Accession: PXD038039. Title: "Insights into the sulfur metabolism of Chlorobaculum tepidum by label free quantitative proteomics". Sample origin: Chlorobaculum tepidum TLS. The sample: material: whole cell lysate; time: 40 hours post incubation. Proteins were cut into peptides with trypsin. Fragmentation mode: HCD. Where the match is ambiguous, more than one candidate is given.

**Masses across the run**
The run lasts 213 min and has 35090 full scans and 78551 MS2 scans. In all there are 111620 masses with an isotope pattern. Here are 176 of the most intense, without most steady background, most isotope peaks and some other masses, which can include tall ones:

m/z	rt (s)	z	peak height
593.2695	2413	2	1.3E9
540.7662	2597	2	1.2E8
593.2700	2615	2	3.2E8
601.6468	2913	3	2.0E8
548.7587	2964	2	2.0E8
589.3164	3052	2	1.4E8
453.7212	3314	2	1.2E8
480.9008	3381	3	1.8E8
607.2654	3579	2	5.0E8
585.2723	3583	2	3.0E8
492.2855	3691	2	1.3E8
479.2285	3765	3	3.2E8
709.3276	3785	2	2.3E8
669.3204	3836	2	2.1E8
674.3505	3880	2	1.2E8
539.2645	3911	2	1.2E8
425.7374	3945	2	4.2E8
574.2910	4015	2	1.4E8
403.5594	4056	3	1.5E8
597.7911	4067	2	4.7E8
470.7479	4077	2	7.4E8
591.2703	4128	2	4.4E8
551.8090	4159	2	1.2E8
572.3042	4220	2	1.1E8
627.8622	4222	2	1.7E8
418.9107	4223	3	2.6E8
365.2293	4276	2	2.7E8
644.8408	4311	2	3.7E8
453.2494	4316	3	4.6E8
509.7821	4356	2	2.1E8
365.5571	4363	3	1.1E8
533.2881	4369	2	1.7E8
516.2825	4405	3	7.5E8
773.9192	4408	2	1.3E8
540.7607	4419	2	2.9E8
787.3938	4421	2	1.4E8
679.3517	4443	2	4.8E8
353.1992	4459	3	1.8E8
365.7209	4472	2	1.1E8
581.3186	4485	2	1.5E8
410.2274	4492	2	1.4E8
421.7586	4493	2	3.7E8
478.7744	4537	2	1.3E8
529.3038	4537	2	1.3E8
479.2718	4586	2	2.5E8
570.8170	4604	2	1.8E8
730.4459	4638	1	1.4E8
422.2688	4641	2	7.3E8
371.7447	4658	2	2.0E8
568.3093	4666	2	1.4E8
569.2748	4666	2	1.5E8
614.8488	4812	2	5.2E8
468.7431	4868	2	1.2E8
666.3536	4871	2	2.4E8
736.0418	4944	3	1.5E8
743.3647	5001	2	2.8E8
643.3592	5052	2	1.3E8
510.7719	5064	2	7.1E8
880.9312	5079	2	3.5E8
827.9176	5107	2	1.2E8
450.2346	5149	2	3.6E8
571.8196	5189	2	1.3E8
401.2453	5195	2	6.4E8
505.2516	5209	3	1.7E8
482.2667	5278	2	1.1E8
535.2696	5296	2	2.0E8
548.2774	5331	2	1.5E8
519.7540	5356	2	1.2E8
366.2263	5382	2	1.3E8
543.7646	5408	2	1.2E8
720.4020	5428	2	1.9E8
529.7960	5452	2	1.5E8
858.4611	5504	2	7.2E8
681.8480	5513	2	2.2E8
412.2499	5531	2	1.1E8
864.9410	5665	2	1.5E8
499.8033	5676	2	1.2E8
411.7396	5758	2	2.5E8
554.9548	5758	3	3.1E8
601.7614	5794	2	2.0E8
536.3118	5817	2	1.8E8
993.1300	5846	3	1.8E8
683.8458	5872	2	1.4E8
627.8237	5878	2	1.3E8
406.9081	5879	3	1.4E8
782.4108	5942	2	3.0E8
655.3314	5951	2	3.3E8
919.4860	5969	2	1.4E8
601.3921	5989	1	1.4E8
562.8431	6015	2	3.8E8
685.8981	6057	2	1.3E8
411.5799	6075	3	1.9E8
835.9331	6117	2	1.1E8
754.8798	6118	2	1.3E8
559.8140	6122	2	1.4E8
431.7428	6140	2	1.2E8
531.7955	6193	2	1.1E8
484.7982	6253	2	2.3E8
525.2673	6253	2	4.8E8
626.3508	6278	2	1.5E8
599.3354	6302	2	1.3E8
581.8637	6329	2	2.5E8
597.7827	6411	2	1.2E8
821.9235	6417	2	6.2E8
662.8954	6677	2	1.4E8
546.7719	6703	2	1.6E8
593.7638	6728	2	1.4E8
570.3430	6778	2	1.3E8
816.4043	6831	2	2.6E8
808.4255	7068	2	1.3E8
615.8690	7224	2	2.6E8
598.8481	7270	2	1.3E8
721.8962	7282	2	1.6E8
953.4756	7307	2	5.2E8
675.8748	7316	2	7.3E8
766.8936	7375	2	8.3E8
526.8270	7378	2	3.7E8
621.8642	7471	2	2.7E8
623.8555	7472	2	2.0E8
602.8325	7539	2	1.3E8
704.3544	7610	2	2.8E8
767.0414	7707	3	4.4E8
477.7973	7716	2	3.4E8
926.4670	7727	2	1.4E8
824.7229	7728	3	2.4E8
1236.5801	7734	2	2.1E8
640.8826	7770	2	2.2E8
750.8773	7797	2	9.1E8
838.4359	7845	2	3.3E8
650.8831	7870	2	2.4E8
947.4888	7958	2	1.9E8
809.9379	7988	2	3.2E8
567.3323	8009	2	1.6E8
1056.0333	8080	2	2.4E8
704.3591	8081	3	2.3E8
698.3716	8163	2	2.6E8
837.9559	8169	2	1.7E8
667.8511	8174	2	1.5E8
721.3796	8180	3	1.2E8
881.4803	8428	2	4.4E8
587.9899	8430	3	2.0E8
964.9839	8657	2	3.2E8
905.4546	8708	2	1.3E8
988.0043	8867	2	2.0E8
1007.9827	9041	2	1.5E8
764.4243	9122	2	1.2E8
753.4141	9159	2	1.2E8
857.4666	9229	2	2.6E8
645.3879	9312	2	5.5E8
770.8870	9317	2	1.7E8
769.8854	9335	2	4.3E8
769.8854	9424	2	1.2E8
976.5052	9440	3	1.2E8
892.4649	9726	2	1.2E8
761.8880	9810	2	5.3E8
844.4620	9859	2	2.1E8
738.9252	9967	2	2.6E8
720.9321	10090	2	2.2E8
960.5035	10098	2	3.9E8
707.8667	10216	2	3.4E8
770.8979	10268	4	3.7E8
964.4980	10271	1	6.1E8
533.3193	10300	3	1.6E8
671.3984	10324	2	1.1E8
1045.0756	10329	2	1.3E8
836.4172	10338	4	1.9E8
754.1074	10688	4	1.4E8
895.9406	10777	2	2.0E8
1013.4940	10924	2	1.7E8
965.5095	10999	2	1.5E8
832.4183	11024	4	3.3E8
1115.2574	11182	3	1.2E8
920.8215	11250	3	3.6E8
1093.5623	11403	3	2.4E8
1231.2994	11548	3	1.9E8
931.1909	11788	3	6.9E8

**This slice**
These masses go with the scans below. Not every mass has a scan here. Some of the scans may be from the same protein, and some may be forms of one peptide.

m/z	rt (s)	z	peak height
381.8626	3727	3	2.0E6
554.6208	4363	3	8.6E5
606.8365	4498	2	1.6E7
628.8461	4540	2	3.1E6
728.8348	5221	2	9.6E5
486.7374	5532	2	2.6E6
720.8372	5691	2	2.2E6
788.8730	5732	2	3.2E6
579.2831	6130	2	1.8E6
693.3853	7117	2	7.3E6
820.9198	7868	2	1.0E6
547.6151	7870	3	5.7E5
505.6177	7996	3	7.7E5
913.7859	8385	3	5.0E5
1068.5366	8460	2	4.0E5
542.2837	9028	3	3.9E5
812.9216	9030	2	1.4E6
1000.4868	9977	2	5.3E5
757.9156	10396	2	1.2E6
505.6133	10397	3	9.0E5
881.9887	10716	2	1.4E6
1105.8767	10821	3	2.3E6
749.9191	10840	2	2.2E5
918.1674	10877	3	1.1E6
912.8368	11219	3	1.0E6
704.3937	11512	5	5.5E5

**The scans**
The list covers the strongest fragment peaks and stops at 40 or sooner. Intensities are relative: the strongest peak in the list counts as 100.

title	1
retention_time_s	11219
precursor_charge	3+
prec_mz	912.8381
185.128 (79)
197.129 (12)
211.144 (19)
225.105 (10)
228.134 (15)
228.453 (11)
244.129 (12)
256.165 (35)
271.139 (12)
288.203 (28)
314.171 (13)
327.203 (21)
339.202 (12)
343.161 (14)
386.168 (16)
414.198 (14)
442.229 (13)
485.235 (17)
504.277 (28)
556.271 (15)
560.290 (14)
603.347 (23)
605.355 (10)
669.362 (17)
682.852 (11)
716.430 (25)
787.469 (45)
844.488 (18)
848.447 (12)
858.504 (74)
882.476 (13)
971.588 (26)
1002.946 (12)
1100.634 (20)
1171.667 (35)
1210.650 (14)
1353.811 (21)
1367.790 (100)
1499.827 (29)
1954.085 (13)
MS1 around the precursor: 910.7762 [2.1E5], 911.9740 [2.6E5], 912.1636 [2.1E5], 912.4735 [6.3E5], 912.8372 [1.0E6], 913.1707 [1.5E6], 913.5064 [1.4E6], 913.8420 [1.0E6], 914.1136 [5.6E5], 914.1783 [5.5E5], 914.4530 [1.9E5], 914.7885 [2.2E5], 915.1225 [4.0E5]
Interpretation: IAAAGADVVQVDKMPVAELAALVSEIR
P(correct): 0.99
Protein: Putative pyrophosphorylase ModD (modD, Q8KF78)
Peak assignments: {"288.203": "y2", "504.277": "y4", "603.347": "y5", "716.430": "y6", "787.469": "y7", "858.504": "y8", "971.588": "y9", "1100.634": "y10", "1171.667": "y11", "1367.790": "y13", "185.128": "b2", "256.165": "b3", "327.203": "b4", "669.362": "b8", "244.129": "y4-NH3(2+)", "197.129": "int PV", "228.134": "int VQ", "271.139": "int AAAG", "314.171": "int DVV", "343.161": "int QVD", "442.229": "int DVVQ"}

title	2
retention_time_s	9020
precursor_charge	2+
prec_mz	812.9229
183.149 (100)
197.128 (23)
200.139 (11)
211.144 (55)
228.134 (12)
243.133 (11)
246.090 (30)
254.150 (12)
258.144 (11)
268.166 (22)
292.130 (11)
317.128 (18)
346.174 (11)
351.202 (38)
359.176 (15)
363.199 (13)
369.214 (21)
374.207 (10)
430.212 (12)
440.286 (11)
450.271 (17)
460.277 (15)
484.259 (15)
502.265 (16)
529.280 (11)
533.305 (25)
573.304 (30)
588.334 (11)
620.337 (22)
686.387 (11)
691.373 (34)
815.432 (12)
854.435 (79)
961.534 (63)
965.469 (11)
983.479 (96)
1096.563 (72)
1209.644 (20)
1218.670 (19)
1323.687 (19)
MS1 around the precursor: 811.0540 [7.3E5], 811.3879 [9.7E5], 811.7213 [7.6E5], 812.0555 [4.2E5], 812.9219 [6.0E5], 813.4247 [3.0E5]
Interpretation: VAMNLLEYASGISTR
P(correct): 0.99
Protein: Putative pyrophosphorylase ModD (modD, Q8KF78)
Peak assignments: {"363.199": "y3", "533.305": "y5", "620.337": "y6", "691.373": "y7", "854.435": "y8", "983.479": "y9", "1096.563": "y10", "1209.644": "y11", "1323.687": "y12", "529.280": "b5", "346.174": "y3-NH3", "965.469": "y9-H2O", "258.144": "int SGI", "317.128": "int AMN", "359.176": "int MNL", "430.212": "int AMNL"}

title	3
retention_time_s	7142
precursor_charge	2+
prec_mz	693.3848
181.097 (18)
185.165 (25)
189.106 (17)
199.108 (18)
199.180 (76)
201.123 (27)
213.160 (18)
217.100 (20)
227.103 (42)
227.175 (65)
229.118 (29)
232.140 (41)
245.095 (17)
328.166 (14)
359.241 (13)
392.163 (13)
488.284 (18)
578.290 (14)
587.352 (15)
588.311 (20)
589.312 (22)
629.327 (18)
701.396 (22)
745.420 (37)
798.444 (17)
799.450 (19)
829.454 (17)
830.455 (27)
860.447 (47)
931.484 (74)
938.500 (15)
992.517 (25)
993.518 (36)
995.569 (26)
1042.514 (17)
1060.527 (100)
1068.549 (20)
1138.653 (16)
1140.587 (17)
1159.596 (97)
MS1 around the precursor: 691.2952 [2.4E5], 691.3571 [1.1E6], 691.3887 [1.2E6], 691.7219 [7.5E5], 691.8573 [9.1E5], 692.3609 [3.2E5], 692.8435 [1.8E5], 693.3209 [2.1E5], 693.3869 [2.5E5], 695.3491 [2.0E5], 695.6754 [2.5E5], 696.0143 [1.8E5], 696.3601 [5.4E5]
Interpretation: ILVEADSAVEALR
P(correct): 0.99
Protein: Putative pyrophosphorylase ModD (modD, Q8KF78)
Peak assignments: {"359.241": "y3", "488.284": "y4", "587.352": "y5", "745.420": "y7", "860.447": "y8", "931.484": "y9", "1060.527": "y10", "1159.596": "y11", "227.175": "b2", "1042.514": "y10-H2O", "199.180": "a2", "185.165": "int LV-CO", "201.123": "int VE-CO", "213.160": "int LV", "229.118": "int VE"}
Further peaks fit a co-eluting peptide: M[+15.9949]PFYQIVAADGR (2+, m/z 692.34): y2 232.140, b2 245.095, b3 392.163, y6 588.311, y7 701.396, y8 829.454, y9 992.517

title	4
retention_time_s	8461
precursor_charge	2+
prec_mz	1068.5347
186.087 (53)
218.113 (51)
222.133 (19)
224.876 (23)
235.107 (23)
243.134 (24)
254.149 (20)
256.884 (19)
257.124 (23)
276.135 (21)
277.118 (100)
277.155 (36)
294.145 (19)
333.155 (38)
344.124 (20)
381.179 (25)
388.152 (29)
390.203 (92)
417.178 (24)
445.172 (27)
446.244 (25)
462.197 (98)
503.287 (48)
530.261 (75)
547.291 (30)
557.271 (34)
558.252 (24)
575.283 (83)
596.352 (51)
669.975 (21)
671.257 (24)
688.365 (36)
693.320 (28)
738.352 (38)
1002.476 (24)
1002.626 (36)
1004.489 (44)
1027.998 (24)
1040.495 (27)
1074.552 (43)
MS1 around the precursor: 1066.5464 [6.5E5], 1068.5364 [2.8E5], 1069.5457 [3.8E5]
Interpretation: none found

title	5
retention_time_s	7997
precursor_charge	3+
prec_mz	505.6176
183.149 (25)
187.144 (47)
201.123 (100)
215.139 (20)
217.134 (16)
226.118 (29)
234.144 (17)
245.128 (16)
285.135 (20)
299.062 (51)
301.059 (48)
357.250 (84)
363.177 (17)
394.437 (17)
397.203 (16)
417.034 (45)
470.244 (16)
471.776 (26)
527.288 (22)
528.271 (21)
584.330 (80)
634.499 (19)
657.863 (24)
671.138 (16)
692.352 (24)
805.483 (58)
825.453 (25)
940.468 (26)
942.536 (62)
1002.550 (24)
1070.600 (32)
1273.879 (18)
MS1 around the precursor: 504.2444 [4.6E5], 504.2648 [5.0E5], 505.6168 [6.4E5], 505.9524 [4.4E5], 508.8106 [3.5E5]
Interpretation: TVFPQHFSITPLK
P(correct): 0.99
Protein: CHAD domain-containing protein (CT0884, Q8KE09)
Peak assignments: {"357.250": "y3", "805.483": "y7", "942.536": "y8", "471.776": "y8(2+)", "1070.600": "y9", "584.330": "y10(2+)", "657.863": "y11(2+)", "201.123": "b2", "527.288": "y9-NH3(2+)", "692.352": "b6-H2O", "187.144": "int IT-CO", "215.139": "int IT", "217.134": "int FP-CO", "226.118": "int PQ", "245.128": "int FP", "285.135": "int HF", "363.177": "int PQH"}

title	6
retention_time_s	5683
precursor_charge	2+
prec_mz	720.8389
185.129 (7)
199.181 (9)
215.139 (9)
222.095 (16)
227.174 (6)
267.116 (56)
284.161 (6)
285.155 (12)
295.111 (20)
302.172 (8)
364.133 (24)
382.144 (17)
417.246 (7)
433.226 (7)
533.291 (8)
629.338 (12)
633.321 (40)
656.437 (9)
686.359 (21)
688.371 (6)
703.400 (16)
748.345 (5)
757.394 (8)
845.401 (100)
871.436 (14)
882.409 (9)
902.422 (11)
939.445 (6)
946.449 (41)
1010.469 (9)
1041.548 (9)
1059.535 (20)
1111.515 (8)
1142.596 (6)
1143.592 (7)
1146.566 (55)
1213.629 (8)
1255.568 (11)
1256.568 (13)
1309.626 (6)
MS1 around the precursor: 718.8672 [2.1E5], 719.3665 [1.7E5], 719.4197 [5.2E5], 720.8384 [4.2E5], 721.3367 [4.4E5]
Interpretation: MYSLTPDSEIER
P(correct): 0.99
Protein: Putative pyrophosphorylase ModD (modD, Q8KF78)
Peak assignments: {"417.246": "y3", "633.321": "y5", "748.345": "y6", "845.401": "y7", "946.449": "y8", "1059.535": "y9", "1146.566": "y10", "1309.626": "y11", "295.111": "b2", "382.144": "b3", "364.133": "b3-H2O", "267.116": "a2", "215.139": "int LT", "284.161": "int SLT-H2O", "302.172": "int SLT"}

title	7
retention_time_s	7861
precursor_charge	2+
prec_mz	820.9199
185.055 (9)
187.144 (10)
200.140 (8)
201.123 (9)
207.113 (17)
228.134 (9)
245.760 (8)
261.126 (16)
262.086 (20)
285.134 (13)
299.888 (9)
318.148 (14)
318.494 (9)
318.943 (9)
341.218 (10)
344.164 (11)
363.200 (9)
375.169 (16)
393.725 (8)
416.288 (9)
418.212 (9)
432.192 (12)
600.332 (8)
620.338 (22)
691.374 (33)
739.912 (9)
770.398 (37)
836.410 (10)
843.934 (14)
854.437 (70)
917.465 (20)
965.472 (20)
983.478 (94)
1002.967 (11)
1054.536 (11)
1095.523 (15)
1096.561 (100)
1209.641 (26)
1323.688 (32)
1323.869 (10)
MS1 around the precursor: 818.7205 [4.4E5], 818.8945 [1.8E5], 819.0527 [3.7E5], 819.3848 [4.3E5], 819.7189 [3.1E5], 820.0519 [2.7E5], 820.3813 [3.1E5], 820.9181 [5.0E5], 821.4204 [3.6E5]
Relative to scan 2, the neutral mass is about 15.99 Da heavier. Recurring here: that scan's y3, y6, y7, y8, y9, y10, y11 and y12.
Interpretation: VAM[+15.9949]NLLEYASGISTR
P(correct): 0.99
Protein: Putative pyrophosphorylase ModD (modD, Q8KF78)
Peak assignments: {"363.200": "y3", "620.338": "y6", "691.374": "y7", "854.437": "y8", "983.478": "y9", "1096.561": "y10", "1209.641": "y11", "1323.688": "y12", "318.148": "b3", "432.192": "b4", "965.472": "y9-H2O", "200.140": "int NL-CO", "201.123": "int IS", "228.134": "int NL", "262.086": "int M[+15.9949]N", "341.218": "int NLL", "375.169": "int M[+15.9949]NL"}

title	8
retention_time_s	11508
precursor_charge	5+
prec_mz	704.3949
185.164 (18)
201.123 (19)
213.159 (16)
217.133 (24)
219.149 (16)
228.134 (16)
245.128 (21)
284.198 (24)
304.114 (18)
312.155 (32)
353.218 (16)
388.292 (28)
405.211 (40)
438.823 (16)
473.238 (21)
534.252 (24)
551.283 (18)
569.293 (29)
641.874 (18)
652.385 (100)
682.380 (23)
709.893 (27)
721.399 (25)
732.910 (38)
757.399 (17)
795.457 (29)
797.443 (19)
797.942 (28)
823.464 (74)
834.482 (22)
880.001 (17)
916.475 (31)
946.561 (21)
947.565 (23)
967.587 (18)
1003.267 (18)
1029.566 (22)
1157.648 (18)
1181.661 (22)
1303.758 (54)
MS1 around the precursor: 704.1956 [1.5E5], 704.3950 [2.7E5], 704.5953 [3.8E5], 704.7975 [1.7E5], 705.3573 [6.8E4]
Interpretation: LGLSESILVFSQHTVFLGGLDPFLDKLSDLKK via the M+1 peak
P(correct): 0.60
Not ruled out: something else [0.40]
Protein: Putative pyrophosphorylase ModD (modD, Q8KF78), if the peptide is right
Peak assignments: {"388.292": "y3", "946.561": "y8", "1303.758": "y11", "652.385": "y11(2+)", "709.893": "y12(2+)", "823.464": "y15(2+)", "880.001": "y16(2+)", "284.198": "b3", "353.218": "b4-H2O", "569.293": "b6-H2O", "682.380": "b7-H2O", "795.457": "b8-H2O", "797.443": "b15-H2O(2+)", "797.942": "b15-NH3(2+)", "185.164": "int LV-CO", "201.123": "int LS", "213.159": "int LV", "217.133": "int PF-CO", "228.134": "int LGG", "245.128": "int PF", "304.114": "int SES", "473.238": "int LDPF", "947.565": "y8 isotope"}

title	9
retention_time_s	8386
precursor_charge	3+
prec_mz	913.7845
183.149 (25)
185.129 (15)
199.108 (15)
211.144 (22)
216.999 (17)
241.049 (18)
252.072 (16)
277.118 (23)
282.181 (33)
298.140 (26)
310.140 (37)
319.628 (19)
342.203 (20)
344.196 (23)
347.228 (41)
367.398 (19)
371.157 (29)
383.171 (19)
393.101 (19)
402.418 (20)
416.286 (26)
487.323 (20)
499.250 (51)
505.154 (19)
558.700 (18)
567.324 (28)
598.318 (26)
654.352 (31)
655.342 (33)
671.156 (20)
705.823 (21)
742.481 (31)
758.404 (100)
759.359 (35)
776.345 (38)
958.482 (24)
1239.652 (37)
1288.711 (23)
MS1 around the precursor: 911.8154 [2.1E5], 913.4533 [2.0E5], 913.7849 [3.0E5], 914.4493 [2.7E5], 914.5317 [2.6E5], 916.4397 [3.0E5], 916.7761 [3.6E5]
Interpretation: EFIAEGELPDPETAPLAAEPTGDVAAK via the M+1 peak
P(correct): 0.60
Not ruled out: something else [0.40]
Protein: CHAD domain-containing protein (CT0884, Q8KE09), if the peptide is right
Peak assignments: {"758.404": "y8", "958.482": "y10", "1239.652": "y13", "277.118": "b2", "776.345": "b7", "282.181": "int APL", "298.140": "int AEP", "310.140": "int PDP", "371.157": "int PTGD"}

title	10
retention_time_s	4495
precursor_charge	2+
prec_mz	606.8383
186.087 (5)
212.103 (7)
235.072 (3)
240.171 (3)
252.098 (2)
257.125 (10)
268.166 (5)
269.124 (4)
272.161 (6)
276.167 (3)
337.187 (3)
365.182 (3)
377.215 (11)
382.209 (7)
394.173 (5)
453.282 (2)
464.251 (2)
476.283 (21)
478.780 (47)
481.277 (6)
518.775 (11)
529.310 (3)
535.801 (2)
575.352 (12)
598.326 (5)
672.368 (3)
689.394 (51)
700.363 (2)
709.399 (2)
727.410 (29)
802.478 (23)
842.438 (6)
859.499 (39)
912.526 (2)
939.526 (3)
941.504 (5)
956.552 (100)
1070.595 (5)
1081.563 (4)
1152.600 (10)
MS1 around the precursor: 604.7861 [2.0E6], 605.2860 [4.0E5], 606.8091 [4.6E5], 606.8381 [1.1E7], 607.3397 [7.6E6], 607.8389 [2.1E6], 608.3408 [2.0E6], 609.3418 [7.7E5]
Interpretation: AANPGINVVTTR
P(correct): 0.99
Protein: Putative pyrophosphorylase ModD (modD, Q8KF78)
Peak assignments: {"276.167": "y2", "377.215": "y3", "476.283": "y4", "575.352": "y5", "689.394": "y6", "802.478": "y7", "859.499": "y8", "956.552": "y9", "478.780": "y9(2+)", "1070.595": "y10", "535.801": "y10(2+)", "257.125": "b3", "672.368": "y6-NH3", "939.526": "y9-NH3", "394.173": "b5-NH3", "598.326": "parent-NH3(2+)", "186.087": "int AN", "212.103": "int NP", "268.166": "int PGI", "269.124": "int NPG", "382.209": "int NPGI", "481.277": "int PGINV"}
Further peaks fit a co-eluting peptide: SAIVDPTPGVTR (2+, m/z 606.83): b3 272.161, y5 529.310, y7 727.410, y8 842.438, y9 941.504

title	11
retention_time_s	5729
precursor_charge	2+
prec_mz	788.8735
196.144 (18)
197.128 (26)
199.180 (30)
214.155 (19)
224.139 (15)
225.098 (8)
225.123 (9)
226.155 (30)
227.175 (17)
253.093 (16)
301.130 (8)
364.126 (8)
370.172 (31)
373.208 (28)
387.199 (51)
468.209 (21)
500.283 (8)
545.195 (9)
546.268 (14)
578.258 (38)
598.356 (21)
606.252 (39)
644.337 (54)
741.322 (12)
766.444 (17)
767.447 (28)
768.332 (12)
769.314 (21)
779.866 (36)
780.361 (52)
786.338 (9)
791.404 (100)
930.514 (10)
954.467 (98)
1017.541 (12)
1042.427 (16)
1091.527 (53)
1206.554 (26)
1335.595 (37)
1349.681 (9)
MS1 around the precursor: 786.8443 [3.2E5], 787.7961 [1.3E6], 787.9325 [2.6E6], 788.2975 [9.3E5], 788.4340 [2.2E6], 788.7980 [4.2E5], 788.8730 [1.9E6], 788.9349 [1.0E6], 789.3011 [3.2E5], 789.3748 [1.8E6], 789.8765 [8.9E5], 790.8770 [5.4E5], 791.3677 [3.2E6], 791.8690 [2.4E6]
Interpretation: unassigned

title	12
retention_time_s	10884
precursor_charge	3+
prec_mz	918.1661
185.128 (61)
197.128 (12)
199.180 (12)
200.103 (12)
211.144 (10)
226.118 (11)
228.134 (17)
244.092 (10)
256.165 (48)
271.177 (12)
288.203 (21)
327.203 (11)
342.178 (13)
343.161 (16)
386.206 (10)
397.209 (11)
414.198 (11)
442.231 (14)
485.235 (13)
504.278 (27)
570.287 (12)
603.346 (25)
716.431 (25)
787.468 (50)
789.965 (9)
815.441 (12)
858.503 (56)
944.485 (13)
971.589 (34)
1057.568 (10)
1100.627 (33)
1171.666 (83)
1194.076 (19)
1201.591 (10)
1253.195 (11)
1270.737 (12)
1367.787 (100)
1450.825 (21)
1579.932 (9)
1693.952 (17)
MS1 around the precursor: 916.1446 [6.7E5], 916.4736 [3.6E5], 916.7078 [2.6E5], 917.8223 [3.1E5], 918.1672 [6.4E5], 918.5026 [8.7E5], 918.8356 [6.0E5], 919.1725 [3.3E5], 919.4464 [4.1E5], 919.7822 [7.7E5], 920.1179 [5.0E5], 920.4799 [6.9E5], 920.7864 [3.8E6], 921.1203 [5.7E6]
Compared with scan 1, the neutral mass is about 15.98 Da heavier. Shared peaks include scan 1's y5, y6, y7, y8, y9, y10, y11 and y13.
Interpretation: IAAAGADVVQVDKM[+15.9949]PVAELAALVSEIR
P(correct): 0.99
Protein: Putative pyrophosphorylase ModD (modD, Q8KF78)
Peak assignments: {"288.203": "y2", "504.278": "y4", "603.346": "y5", "716.431": "y6", "787.468": "y7", "858.503": "y8", "971.589": "y9", "1100.627": "y10", "1171.666": "y11", "1270.737": "y12", "1367.787": "y13", "185.128": "b2", "256.165": "b3", "327.203": "b4", "570.287": "b7", "271.177": "y2-NH3", "1450.825": "y14-CH4SO", "1693.952": "y16-CH4SO", "197.128": "int PV", "200.103": "int AAG", "228.134": "int VQ", "244.092": "int GAD", "343.161": "int QVD", "397.209": "int PVAE", "442.231": "int DVVQ"}

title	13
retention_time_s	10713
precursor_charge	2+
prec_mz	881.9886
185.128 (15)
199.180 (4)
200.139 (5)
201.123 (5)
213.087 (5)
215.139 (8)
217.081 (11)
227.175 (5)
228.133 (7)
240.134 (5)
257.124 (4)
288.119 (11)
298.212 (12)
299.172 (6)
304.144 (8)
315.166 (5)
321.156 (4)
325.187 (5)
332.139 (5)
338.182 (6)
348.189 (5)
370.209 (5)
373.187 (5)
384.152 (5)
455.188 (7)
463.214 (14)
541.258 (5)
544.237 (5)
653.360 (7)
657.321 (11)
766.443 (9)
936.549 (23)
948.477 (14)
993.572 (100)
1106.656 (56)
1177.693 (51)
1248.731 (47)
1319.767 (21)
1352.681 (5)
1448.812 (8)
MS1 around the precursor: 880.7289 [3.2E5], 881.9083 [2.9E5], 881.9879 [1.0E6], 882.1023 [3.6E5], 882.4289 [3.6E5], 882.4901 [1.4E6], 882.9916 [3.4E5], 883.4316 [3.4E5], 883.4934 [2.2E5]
Interpretation: GGISEAAAIGGLLTTLYR
P(correct): 0.99
Protein: CHAD domain-containing protein (CT0884, Q8KE09)
Peak assignments: {"338.182": "y2", "653.360": "y5", "766.443": "y6", "936.549": "y8", "993.572": "y9", "1106.656": "y10", "1177.693": "y11", "1248.731": "y12", "1319.767": "y13", "1448.812": "y14", "228.133": "b3", "315.166": "b4", "657.321": "b8", "321.156": "y2-NH3", "200.139": "a3", "185.128": "int AI", "199.180": "int LL-CO", "201.123": "int IS", "215.139": "int LT", "217.081": "int SE", "227.175": "int LL", "288.119": "int SEA", "299.172": "int AIGG"}

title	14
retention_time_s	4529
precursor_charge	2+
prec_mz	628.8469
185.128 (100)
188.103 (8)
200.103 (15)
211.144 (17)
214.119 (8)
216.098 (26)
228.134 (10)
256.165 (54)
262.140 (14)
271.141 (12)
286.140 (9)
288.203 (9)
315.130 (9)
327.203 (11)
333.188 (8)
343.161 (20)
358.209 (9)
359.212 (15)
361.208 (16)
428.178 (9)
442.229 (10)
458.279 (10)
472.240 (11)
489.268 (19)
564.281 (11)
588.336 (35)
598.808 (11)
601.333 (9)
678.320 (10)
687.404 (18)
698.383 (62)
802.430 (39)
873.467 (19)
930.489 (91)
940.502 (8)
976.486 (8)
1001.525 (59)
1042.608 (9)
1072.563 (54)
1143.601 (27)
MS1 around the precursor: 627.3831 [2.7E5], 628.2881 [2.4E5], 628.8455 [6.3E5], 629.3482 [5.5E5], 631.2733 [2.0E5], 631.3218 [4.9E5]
Compared with scan 1, the neutral mass is about 1479.81 Da lighter. Recurring here: scan 1's b2, b3 and b4.
Interpretation: IAAAGADVVQVDK
P(correct): 0.99
Protein: Putative pyrophosphorylase ModD (modD, Q8KF78)
Peak assignments: {"262.140": "y2", "361.208": "y3", "489.268": "y4", "588.336": "y5", "687.404": "y6", "802.430": "y7", "873.467": "y8", "930.489": "y9", "1001.525": "y10", "1072.563": "y11", "1143.601": "y12", "185.128": "b2", "256.165": "b3", "327.203": "b4", "472.240": "y4-NH3", "200.103": "int AAG", "214.119": "int AAA", "228.134": "int VQ", "271.141": "int AAAG", "286.140": "int ADV", "315.130": "int AGAD", "343.161": "int QVD", "442.229": "int DVVQ"}

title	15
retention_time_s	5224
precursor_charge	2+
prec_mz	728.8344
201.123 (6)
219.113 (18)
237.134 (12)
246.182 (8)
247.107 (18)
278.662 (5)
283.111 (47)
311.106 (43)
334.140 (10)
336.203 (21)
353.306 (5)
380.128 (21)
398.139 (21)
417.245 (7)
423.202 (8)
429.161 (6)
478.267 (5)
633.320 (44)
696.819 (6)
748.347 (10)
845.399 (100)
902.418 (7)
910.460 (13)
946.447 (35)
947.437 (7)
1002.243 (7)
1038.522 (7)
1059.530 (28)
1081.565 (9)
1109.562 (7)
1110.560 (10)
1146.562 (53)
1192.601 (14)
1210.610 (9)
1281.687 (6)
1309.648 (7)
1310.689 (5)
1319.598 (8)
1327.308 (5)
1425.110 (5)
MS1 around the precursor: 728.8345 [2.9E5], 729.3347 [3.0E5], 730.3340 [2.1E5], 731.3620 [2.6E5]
Against scan 6, this peptide measures about 15.99 Da heavier. Shared peaks include scan 6's y3, y5, y6, y7, y8, y9 and y10. Shifted by that mass: scan 6's b2 to 311.106, b3 to 398.139.
Interpretation: M[+15.9949]YSLTPDSEIER
P(correct): 0.99
Protein: Putative pyrophosphorylase ModD (modD, Q8KF78)
Peak assignments: {"417.245": "y3", "633.320": "y5", "748.347": "y6", "845.399": "y7", "423.202": "y7(2+)", "946.447": "y8", "1059.530": "y9", "1146.562": "y10", "311.106": "b2", "398.139": "b3", "247.107": "b2-CH4SO", "334.140": "b3-CH4SO", "380.128": "b3-H2O", "283.111": "a2", "201.123": "int SL", "429.161": "int PDSE"}

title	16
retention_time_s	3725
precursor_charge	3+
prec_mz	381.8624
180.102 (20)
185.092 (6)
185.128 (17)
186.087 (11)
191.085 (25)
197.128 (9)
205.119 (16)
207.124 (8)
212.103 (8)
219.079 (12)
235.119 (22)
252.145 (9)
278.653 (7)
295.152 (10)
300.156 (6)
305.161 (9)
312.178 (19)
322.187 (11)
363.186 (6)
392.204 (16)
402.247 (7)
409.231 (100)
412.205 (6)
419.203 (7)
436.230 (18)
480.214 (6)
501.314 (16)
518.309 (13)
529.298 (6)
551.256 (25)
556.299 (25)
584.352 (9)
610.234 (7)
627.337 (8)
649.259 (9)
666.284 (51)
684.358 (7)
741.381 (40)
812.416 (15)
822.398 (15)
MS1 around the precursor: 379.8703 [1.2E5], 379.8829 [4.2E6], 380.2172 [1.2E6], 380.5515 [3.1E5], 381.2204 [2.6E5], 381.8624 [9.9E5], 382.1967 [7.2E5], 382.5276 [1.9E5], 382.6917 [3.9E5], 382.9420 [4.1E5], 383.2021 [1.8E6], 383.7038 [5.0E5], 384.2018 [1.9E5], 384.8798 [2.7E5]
Interpretation: AIM[+15.9949]AGGAFPHR
P(correct): 0.99
Protein: Putative pyrophosphorylase ModD (modD, Q8KF78)
Peak assignments: {"312.178": "y2", "409.231": "y3", "205.119": "y3(2+)", "556.299": "y4", "278.653": "y4(2+)", "627.337": "y5", "684.358": "y6", "741.381": "y7", "812.416": "y8", "185.128": "b2", "295.152": "y2-NH3", "392.204": "y3-NH3", "186.087": "int AGG", "191.085": "int M[+15.9949]A-CO", "207.124": "int PH-CO", "219.079": "int M[+15.9949]A", "235.119": "int PH"}

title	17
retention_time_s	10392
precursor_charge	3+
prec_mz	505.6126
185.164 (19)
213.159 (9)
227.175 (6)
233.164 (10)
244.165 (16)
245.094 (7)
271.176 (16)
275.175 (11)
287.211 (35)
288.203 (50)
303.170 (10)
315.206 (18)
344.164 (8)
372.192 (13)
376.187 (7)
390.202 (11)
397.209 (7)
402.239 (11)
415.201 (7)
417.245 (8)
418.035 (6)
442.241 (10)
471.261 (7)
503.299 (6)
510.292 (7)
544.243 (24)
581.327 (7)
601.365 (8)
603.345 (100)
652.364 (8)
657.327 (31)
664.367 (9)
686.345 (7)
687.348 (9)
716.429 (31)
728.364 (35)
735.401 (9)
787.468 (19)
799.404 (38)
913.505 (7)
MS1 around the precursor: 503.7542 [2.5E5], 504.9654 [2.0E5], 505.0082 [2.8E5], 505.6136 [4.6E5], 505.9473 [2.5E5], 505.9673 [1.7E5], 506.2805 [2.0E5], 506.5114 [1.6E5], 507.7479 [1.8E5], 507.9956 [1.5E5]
Compared with scan 12, this peptide measures about 1237.66 Da lighter. The peaks in common include scan 12's y2, y5, y6 and y7.
Interpretation: M[+15.9949]PVAELAALVSEIR
P(correct): 0.99
Protein: Putative pyrophosphorylase ModD (modD, Q8KF78)
Peak assignments: {"288.203": "y2", "417.245": "y3", "603.345": "y5", "716.429": "y6", "787.468": "y7", "245.094": "b2", "344.164": "b3", "415.201": "b4", "544.243": "b5", "657.327": "b6", "728.364": "b7", "799.404": "b8", "271.176": "y2-NH3", "664.367": "b7-CH4SO", "735.401": "b8-CH4SO", "185.164": "int LV-CO", "213.159": "int LV", "397.209": "int PVAE", "510.292": "int PVAEL", "581.327": "int PVAELA"}

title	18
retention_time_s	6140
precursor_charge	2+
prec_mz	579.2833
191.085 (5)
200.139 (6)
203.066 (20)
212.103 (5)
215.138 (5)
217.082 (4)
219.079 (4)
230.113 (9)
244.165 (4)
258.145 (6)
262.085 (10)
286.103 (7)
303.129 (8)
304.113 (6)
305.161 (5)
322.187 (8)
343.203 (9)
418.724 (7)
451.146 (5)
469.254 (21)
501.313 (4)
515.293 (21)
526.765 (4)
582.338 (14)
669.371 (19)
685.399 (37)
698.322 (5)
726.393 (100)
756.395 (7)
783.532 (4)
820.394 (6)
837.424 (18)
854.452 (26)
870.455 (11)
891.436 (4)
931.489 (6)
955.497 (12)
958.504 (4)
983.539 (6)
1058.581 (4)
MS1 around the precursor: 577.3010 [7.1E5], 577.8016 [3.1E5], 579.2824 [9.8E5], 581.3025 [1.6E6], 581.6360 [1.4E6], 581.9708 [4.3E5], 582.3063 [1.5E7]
Interpretation: SDTQGSLFFR
P(correct): 0.99
Protein: CHAD domain-containing protein (CT0884, Q8KE09)
Peak assignments: {"322.187": "y2", "469.254": "y3", "582.338": "y4", "669.371": "y5", "726.393": "y6", "854.452": "y7", "955.497": "y8", "203.066": "b2", "304.113": "b3", "305.161": "y2-NH3", "837.424": "y7-NH3", "418.724": "y7-H2O(2+)", "526.765": "y9-H2O(2+)", "286.103": "b3-H2O", "212.103": "int TQ-H2O", "217.082": "int DT", "230.113": "int TQ", "258.145": "int GSL"}

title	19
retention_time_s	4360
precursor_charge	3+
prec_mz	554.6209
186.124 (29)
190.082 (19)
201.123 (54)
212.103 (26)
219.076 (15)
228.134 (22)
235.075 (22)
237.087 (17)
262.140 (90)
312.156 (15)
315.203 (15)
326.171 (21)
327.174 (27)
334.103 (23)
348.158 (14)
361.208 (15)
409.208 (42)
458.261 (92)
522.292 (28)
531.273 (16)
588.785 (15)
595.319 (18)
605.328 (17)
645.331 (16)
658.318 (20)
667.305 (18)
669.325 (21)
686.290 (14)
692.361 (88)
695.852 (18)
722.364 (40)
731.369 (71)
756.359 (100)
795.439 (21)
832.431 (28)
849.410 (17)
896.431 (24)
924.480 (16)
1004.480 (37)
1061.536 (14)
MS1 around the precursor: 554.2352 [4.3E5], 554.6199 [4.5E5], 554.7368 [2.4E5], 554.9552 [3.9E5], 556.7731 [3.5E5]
Interpretation: TVATLDHESLHPVDK
P(correct): 0.99
Protein: CHAD domain-containing protein (CT0884, Q8KE09)
Peak assignments: {"262.140": "y2", "361.208": "y3", "458.261": "y4", "595.319": "y5", "795.439": "y7", "924.480": "y8", "1061.536": "y9", "531.273": "y9(2+)", "588.785": "y10(2+)", "645.331": "y11(2+)", "695.852": "y12(2+)", "731.369": "y13(2+)", "201.123": "b2", "722.364": "y13-H2O(2+)", "849.410": "b8-H2O", "312.156": "int PVD"}

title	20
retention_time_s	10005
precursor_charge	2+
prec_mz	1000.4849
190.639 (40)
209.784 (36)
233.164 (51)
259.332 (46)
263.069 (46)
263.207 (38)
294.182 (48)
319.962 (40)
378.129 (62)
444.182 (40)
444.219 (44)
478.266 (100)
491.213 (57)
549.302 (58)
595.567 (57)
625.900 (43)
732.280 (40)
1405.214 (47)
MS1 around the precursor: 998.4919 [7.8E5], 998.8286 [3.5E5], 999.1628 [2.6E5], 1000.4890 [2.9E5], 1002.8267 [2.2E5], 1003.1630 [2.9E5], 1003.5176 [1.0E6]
Interpretation: no peptide assigned

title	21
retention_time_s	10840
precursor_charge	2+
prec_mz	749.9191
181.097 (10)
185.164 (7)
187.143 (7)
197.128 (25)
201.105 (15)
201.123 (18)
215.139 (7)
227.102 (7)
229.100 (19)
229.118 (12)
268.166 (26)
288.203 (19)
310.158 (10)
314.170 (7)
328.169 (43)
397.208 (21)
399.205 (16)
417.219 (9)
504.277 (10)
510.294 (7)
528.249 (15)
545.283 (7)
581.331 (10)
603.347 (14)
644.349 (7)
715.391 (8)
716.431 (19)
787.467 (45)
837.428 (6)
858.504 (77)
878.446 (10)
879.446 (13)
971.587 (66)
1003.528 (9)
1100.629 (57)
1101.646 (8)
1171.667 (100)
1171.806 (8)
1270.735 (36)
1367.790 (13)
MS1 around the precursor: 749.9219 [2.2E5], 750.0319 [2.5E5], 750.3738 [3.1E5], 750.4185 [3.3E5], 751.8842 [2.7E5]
Against scan 17, the neutral mass is about 15.99 Da lighter. Shared peaks include scan 17's y2, y5, y6 and y7. Moved by the same mass: scan 17's b2 to 229.100, b3 to 328.169, b4 to 399.205, b5 to 528.249.
Interpretation: MPVAELAALVSEIR
P(correct): 0.99
Protein: Putative pyrophosphorylase ModD (modD, Q8KF78)
Peak assignments: {"288.203": "y2", "504.277": "y4", "603.347": "y5", "716.431": "y6", "787.467": "y7", "858.504": "y8", "971.587": "y9", "1100.629": "y10", "1171.667": "y11", "1270.735": "y12", "1367.790": "y13", "229.100": "b2", "328.169": "b3", "399.205": "b4", "528.249": "b5", "310.158": "b3-H2O", "201.105": "a2", "197.128": "int PV", "268.166": "int PVA", "314.170": "int AEL", "397.208": "int PVAE", "510.294": "int PVAEL", "581.331": "int PVAELA"}

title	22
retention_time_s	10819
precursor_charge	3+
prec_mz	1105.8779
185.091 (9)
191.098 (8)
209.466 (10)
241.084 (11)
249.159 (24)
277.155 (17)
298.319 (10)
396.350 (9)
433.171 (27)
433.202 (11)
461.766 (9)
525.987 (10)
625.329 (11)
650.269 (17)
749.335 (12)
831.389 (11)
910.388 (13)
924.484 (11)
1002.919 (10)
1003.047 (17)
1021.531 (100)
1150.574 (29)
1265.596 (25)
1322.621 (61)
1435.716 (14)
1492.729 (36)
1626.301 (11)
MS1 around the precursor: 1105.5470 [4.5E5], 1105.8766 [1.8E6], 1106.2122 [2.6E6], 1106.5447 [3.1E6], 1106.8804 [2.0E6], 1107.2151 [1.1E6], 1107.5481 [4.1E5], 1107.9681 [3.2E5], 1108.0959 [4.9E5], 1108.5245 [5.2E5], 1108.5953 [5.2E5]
Interpretation: YIEEDVPYGDLTTTLLGIGDEPGEITFTTR
P(correct): 0.90
Protein: Putative pyrophosphorylase ModD (modD, Q8KF78)
Peak assignments: {"625.329": "y5", "924.484": "y8", "1021.531": "y9", "1150.574": "y10", "1265.596": "y11", "1322.621": "y12", "1435.716": "y13", "1492.729": "y14", "277.155": "b2", "650.269": "b5", "749.335": "b6", "249.159": "a2", "433.171": "int PYGD"}

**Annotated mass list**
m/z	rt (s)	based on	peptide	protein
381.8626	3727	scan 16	AIM[+15.9949]AGGAFPHR	modD
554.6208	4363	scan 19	TVATLDHESLHPVDK	CHAD domain-containing protein (Q8KE09)
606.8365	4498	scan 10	AANPGINVVTTR	modD
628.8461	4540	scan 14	IAAAGADVVQVDK	modD
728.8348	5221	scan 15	M[+15.9949]YSLTPDSEIER	modD
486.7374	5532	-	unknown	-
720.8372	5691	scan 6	MYSLTPDSEIER	modD
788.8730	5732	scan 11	unknown	-
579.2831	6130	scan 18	SDTQGSLFFR	CHAD domain-containing protein (Q8KE09)
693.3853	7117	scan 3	ILVEADSAVEALR	modD
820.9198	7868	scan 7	VAM[+15.9949]NLLEYASGISTR	modD
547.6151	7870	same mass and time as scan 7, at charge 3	VAM[+15.9949]NLLEYASGISTR	modD
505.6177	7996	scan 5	TVFPQHFSITPLK	CHAD domain-containing protein (Q8KE09)
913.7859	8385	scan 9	EFIAEGELPDPETAPLAAEPTGDVAAK via the M+1 peak (uncertain)	CHAD domain-containing protein (Q8KE09), if the peptide is right
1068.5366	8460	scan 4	unknown	-
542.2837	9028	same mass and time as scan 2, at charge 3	VAMNLLEYASGISTR	modD
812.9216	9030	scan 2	VAMNLLEYASGISTR	modD
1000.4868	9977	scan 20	unknown	-
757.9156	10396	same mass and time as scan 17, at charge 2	M[+15.9949]PVAELAALVSEIR	modD
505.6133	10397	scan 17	M[+15.9949]PVAELAALVSEIR	modD
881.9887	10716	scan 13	GGISEAAAIGGLLTTLYR	CHAD domain-containing protein (Q8KE09)
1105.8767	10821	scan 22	YIEEDVPYGDLTTTLLGIGDEPGEITFTTR	modD
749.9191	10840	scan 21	MPVAELAALVSEIR	modD
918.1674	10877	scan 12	IAAAGADVVQVDKM[+15.9949]PVAELAALVSEIR	modD
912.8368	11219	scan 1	IAAAGADVVQVDKMPVAELAALVSEIR	modD
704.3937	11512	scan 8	LGLSESILVFSQHTVFLGGLDPFLDKLSDLKK via the M+1 peak (uncertain)	modD, if the peptide is right

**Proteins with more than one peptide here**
- Scans 1, 2, 3, 6, 7, 10, 12, 14, 15, 16, 17, 21 and 22: 9 peptides of Putative pyrophosphorylase ModD (modD, Q8KF78). These scans cover residues 1-42, 96-110, 120-131, 144-154 and 193-232 of its 285 residues. Scan 8 may belong here too.
- Scans 5, 13, 18 and 19: 4 peptides of CHAD domain-containing protein (CT0884, Q8KE09). These scans cover residues 2-11, 134-148, 152-164 and 472-489 of its 522 residues. Scan 9 may belong here too.